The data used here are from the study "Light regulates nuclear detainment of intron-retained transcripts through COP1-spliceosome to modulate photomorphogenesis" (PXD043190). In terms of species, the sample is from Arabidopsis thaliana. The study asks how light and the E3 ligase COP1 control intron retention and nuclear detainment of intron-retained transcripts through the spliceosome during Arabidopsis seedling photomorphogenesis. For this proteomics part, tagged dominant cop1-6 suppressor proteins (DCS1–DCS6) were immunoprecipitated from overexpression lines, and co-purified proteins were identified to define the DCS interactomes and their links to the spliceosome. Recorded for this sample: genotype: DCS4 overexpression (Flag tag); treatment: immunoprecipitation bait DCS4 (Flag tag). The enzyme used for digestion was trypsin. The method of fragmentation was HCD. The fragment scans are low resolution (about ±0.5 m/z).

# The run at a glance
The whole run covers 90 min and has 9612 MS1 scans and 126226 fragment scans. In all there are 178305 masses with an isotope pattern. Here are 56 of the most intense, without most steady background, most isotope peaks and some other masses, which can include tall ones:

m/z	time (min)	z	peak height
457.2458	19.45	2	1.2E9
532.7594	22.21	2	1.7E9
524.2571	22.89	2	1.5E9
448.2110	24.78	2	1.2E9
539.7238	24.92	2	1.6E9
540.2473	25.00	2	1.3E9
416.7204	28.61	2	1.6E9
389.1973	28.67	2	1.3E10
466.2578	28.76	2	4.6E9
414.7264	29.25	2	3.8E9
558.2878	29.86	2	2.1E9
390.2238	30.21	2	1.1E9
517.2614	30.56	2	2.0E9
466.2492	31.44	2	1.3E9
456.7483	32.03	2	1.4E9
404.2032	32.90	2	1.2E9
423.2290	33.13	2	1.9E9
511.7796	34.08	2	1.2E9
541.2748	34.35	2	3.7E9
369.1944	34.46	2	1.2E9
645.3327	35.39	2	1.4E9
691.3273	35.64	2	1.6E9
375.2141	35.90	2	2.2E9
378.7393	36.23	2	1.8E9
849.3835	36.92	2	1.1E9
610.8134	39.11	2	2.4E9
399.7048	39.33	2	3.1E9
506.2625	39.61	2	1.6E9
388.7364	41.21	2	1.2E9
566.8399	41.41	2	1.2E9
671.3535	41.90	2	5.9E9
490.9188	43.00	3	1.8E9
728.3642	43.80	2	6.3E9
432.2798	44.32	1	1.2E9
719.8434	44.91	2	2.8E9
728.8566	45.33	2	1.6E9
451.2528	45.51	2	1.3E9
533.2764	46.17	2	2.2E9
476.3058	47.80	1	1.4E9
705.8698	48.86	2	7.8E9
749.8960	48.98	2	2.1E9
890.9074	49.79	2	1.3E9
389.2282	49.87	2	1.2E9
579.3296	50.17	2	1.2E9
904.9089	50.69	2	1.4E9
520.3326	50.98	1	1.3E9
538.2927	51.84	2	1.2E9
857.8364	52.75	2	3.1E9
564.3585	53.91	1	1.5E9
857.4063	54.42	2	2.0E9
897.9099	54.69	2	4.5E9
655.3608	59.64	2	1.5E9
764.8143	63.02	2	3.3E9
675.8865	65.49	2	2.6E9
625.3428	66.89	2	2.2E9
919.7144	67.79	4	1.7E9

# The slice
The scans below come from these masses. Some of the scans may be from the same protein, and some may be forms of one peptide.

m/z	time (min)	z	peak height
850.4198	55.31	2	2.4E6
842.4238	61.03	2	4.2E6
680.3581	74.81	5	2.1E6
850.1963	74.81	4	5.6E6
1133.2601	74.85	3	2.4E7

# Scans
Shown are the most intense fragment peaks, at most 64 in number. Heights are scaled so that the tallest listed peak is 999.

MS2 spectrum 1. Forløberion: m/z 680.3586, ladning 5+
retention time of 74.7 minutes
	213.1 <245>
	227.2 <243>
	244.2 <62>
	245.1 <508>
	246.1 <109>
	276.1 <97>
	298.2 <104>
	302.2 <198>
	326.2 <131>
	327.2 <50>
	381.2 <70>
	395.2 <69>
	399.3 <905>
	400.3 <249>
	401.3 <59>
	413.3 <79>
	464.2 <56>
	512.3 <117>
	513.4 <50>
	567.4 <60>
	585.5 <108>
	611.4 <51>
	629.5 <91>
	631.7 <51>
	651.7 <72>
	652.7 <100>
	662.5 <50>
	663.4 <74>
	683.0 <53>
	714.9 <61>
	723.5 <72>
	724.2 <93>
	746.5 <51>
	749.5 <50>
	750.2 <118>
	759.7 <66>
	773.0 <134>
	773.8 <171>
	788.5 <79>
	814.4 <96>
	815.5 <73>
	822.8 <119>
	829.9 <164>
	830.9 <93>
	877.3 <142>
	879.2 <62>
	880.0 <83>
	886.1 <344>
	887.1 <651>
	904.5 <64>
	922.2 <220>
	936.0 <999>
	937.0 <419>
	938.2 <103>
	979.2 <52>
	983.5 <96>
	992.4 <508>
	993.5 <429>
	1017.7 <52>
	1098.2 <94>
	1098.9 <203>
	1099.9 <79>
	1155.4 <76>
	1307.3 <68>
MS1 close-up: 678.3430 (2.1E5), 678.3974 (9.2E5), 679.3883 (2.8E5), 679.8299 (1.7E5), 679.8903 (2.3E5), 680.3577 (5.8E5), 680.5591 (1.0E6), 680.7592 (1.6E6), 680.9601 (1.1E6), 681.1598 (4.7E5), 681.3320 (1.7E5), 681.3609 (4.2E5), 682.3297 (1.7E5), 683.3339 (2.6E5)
What each peak is: 227.2 b2, 245.1 y2, 298.2 a3, 302.2 y3, 326.2 b3, 381.2 y4-H2O, 399.3 y4, 400.3 y4 M+1, 512.3 y5, 513.4 y5 M+1, 749.5 b13 2+, 788.5 b7, 886.1 b16 2+, 936.0 b17 2+, 992.4 b18 2+, 1098.2 b20 2+
Leading candidate: LLVPDHIPRPPYVESGVLPDISSEFQIPGPE, probability 0.90
Source protein: Methionine aminopeptidase 1B, chloroplastic (MAP1B, Q9FV52)

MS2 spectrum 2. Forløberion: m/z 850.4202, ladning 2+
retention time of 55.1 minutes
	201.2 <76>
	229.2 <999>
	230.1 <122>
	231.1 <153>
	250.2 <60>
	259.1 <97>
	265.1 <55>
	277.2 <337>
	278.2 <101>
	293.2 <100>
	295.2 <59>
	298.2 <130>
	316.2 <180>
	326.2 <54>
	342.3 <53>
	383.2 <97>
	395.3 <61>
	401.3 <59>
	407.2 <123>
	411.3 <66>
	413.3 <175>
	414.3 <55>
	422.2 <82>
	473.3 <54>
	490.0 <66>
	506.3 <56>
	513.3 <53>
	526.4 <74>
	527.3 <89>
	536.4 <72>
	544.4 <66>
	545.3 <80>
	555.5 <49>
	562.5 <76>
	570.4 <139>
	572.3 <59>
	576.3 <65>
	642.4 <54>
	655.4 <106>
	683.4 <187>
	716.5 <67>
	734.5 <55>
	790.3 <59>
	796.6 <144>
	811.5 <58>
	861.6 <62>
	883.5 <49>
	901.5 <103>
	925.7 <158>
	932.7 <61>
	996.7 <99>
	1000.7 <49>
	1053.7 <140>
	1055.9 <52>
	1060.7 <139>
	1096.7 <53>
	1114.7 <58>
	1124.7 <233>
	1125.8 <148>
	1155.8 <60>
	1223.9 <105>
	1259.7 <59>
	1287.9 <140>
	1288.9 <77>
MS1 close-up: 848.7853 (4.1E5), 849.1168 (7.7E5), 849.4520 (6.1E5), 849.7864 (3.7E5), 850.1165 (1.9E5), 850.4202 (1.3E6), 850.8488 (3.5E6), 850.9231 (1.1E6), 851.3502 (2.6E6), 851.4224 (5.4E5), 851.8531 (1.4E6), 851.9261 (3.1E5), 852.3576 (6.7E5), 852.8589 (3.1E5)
What each peak is: 229.2 y2, 298.2 y3-H2O, 316.2 y3, 413.3 y4, 414.3 y4 M+1, 527.3 b10 2+, 570.4 b5, 576.3 y5, 655.4 a6, 683.4 b6, 796.6 b7, 925.7 b8, 996.7 b9, 1053.7 b10, 1096.7 a11, 1124.7 b11, 1125.8 b11 M+1, 1287.9 b12, 1288.9 b12 M+1
Leading candidate: AVHDM(+15.99)IIEAGAYPSPL, probability 0.99
Source protein: Methionine aminopeptidase 1B, chloroplastic (MAP1B, Q9FV52)

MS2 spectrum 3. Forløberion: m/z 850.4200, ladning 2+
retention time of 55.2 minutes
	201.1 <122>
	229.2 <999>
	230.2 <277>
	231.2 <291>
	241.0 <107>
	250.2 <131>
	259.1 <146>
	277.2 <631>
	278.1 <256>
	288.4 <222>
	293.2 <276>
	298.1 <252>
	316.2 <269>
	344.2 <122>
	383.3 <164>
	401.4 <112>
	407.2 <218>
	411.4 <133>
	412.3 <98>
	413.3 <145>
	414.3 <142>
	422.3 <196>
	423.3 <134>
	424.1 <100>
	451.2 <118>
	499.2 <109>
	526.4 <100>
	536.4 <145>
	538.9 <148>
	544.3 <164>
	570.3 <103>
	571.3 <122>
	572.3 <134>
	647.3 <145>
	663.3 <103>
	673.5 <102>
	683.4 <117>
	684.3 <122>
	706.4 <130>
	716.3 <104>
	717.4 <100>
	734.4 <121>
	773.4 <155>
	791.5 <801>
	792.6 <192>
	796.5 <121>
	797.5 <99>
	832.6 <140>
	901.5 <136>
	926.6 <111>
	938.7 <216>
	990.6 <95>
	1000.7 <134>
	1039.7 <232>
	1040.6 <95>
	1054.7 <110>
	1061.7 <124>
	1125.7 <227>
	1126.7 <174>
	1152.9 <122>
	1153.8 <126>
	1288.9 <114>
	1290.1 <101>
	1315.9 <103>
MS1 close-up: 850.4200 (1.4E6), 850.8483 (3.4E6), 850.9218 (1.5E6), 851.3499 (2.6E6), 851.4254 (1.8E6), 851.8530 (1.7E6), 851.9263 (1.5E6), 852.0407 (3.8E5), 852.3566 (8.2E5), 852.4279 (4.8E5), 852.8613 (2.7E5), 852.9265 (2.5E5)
Same precursor as scan 2 and at about the same time. Recurring here: that scan's b5, b6, b7, y2, y3 and y4.
What each peak is: 229.2 y2, 298.1 y3-H2O, 316.2 y3, 413.3 y4, 570.3 b5, 647.3 y6, 683.4 b6, 796.5 b7
Leading candidate: AVHDM(+15.99)IIEAGAYPSPL, probability 0.99
Source protein: Methionine aminopeptidase 1B, chloroplastic (MAP1B, Q9FV52)

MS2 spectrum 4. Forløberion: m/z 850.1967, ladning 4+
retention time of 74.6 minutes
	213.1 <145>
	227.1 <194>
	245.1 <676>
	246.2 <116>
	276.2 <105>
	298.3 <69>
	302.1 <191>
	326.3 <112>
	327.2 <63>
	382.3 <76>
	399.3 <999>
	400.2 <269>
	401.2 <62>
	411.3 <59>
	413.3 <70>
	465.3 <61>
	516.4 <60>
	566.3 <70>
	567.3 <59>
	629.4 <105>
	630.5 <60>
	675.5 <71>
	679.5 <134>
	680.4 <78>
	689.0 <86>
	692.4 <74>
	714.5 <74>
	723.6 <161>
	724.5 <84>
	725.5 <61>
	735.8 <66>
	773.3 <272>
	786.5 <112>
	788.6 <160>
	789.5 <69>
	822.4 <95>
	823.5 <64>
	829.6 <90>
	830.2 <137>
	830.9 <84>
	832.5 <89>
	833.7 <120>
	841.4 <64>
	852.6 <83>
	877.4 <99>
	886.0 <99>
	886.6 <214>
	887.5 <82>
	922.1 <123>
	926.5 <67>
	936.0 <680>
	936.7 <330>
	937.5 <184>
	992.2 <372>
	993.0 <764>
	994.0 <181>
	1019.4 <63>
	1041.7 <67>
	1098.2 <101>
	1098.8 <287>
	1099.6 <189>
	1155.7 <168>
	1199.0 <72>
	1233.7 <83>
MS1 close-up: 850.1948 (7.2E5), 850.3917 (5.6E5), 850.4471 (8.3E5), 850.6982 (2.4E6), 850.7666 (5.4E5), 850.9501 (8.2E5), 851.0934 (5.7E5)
The same neutral mass as scan 1, in a different charge state and at about the same time. Recurring here: scan 1's b7, b16 2+, b17 2+, b18 2+, b20 2+, y2, y3 and y4.
What each peak is: 227.1 b2 or y2-H2O, 245.1 y2, 298.3 a3, 302.1 y3, 326.3 b3, 399.3 y4, 400.2 y4 M+1, 675.5 b6, 788.6 b7, 789.5 b7 M+1, 886.0 b16 2+, 926.5 b17-H2O 2+, 936.0 b17 2+, 992.2 b18 2+, 1041.7 b9, 1098.2 b20 2+
Leading candidate: LLVPDHIPRPPYVESGVLPDISSEFQIPGPE, probability 0.90
Source protein: Methionine aminopeptidase 1B, chloroplastic (MAP1B, Q9FV52)

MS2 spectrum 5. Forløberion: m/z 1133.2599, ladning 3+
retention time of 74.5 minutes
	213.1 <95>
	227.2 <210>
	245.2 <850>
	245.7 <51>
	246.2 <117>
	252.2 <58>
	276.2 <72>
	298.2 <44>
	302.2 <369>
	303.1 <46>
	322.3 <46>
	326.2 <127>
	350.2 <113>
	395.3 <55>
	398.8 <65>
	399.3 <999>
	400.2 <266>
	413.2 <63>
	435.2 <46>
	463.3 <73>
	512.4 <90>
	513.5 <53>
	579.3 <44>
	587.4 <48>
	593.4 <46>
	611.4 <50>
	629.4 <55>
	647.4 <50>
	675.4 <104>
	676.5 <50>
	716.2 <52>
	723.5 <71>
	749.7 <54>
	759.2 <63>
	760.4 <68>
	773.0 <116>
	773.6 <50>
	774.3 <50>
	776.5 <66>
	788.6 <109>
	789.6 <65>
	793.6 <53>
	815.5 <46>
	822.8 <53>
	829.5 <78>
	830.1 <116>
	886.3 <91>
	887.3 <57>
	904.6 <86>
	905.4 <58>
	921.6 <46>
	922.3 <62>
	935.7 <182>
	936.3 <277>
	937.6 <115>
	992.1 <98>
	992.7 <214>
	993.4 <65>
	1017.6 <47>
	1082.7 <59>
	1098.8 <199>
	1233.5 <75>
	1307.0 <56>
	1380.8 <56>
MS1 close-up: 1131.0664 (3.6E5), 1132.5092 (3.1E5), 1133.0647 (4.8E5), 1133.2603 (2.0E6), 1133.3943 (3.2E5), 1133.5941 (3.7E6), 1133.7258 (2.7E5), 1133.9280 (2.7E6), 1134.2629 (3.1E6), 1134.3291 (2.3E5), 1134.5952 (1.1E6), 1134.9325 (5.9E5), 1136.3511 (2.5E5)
The same neutral mass as scan 4, at another charge and at about the same time. Recurring here: that scan's b6, b7, b16 2+, b17 2+, b18 2+, y2, y3 and y4.
What each peak is: 227.2 b2, 245.2 y2, 298.2 a3, 302.2 y3, 326.2 b3, 399.3 y4, 400.2 y4 M+1, 512.4 y5, 647.4 a6, 675.4 b6, 676.5 b6 M+1, 788.6 b7, 789.6 b7 M+1, 886.3 b16 2+, 935.7 b17 2+, 992.1 b18 2+, 1380.8 b12-H2O
Leading candidate: LLVPDHIPRPPYVESGVLPDISSEFQIPGPE, probability 0.90
Source protein: Methionine aminopeptidase 1B, chloroplastic (MAP1B, Q9FV52)

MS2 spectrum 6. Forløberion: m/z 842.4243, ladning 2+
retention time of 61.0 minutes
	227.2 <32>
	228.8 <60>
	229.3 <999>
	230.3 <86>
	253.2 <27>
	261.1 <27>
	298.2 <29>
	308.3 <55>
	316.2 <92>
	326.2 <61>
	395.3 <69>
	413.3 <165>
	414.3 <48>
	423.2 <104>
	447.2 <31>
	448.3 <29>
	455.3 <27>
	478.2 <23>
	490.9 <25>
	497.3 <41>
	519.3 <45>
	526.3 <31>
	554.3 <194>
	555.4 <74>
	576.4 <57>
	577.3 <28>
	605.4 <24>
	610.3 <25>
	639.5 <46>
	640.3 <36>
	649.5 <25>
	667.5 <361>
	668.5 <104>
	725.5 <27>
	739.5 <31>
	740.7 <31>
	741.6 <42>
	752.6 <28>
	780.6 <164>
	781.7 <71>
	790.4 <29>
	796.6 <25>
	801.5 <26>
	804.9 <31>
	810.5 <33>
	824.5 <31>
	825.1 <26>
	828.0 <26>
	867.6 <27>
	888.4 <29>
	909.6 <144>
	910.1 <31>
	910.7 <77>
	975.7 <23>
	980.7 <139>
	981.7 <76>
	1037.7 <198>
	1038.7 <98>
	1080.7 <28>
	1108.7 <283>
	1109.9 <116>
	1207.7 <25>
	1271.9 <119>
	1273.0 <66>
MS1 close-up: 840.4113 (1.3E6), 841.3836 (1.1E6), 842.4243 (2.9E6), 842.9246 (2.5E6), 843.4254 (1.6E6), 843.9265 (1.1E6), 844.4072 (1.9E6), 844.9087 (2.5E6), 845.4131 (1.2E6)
Compared with scan 3, the neutral mass is about 15.99 Da lighter. The peaks in common include scan 3's y2, y3 and y4. Shifted by that mass: that scan's b5 to 554.3, b6 to 667.5, b7 to 780.6.
What each peak is: 229.3 y2, 298.2 y3-H2O, 308.3 b3, 316.2 y3, 413.3 y4, 414.3 y4 M+1, 423.2 b4, 526.3 a5, 554.3 b5, 555.4 b5 M+1, 576.4 y5, 577.3 y5 M+1, 639.5 a6, 649.5 b6-H2O, 667.5 b6, 668.5 b6 M+1, 752.6 a7, 780.6 b7, 781.7 b7 M+1, 909.6 b8, 980.7 b9, 981.7 b9 M+1, 1037.7 b10, 1038.7 b10 M+1, 1080.7 a11, 1108.7 b11, 1109.9 b11 M+1, 1271.9 b12, 1273.0 b12 M+1
Leading candidate: AVHDMIIEAGAYPSPL, probability 0.99
Source protein: Methionine aminopeptidase 1B, chloroplastic (MAP1B, Q9FV52)

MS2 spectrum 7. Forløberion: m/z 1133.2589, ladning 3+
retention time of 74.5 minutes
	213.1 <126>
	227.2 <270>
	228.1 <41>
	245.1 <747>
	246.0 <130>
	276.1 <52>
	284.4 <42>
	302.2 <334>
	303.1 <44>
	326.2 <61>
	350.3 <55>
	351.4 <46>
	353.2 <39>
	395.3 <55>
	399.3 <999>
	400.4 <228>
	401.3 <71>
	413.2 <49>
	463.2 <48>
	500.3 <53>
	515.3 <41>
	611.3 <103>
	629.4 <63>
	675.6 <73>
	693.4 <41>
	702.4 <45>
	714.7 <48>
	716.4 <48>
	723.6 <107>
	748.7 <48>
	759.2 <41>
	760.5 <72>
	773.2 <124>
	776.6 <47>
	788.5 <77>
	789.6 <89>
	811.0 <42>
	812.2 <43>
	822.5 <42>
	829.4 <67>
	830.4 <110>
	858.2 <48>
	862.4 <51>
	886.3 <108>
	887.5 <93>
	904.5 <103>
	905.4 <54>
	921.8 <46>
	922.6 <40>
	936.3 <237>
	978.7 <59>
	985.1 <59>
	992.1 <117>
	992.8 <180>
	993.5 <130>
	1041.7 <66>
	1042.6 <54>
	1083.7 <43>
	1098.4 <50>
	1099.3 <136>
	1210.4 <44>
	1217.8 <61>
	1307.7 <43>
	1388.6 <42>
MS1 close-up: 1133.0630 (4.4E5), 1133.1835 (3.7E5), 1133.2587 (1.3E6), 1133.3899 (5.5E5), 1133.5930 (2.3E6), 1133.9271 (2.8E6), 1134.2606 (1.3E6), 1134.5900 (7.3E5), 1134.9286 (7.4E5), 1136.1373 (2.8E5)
Same neutral mass as scan 1, in a different charge state and at about the same time. Recurring here: that scan's b3, b7, b16 2+, b18 2+, b20 2+, y2, y3 and y4.
What each peak is: 227.2 b2, 245.1 y2, 302.2 y3, 326.2 b3, 399.3 y4, 400.4 y4 M+1, 675.6 b6, 788.5 b7, 886.3 b16 2+, 992.1 b18 2+, 1041.7 b9, 1042.6 b9 M+1, 1098.4 b20 2+, 1217.8 b11-H2O
Leading candidate: LLVPDHIPRPPYVESGVLPDISSEFQIPGPE, probability 0.90
Source protein: Methionine aminopeptidase 1B, chloroplastic (MAP1B, Q9FV52)

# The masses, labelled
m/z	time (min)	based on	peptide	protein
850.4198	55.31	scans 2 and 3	AVHDM(+15.99)IIEAGAYPSPL	MAP1B
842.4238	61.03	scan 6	AVHDMIIEAGAYPSPL	MAP1B
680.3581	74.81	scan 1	LLVPDHIPRPPYVESGVLPDISSEFQIPGPE	MAP1B
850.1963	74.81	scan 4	LLVPDHIPRPPYVESGVLPDISSEFQIPGPE	MAP1B
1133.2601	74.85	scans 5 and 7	LLVPDHIPRPPYVESGVLPDISSEFQIPGPE	MAP1B

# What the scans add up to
- Scans 1, 2, 3, 4, 5, 6 and 7: 2 peptides of Methionine aminopeptidase 1B, chloroplastic (MAP1B, Q9FV52). These scans cover residues 100-130 and 165-180 of its 369 residues.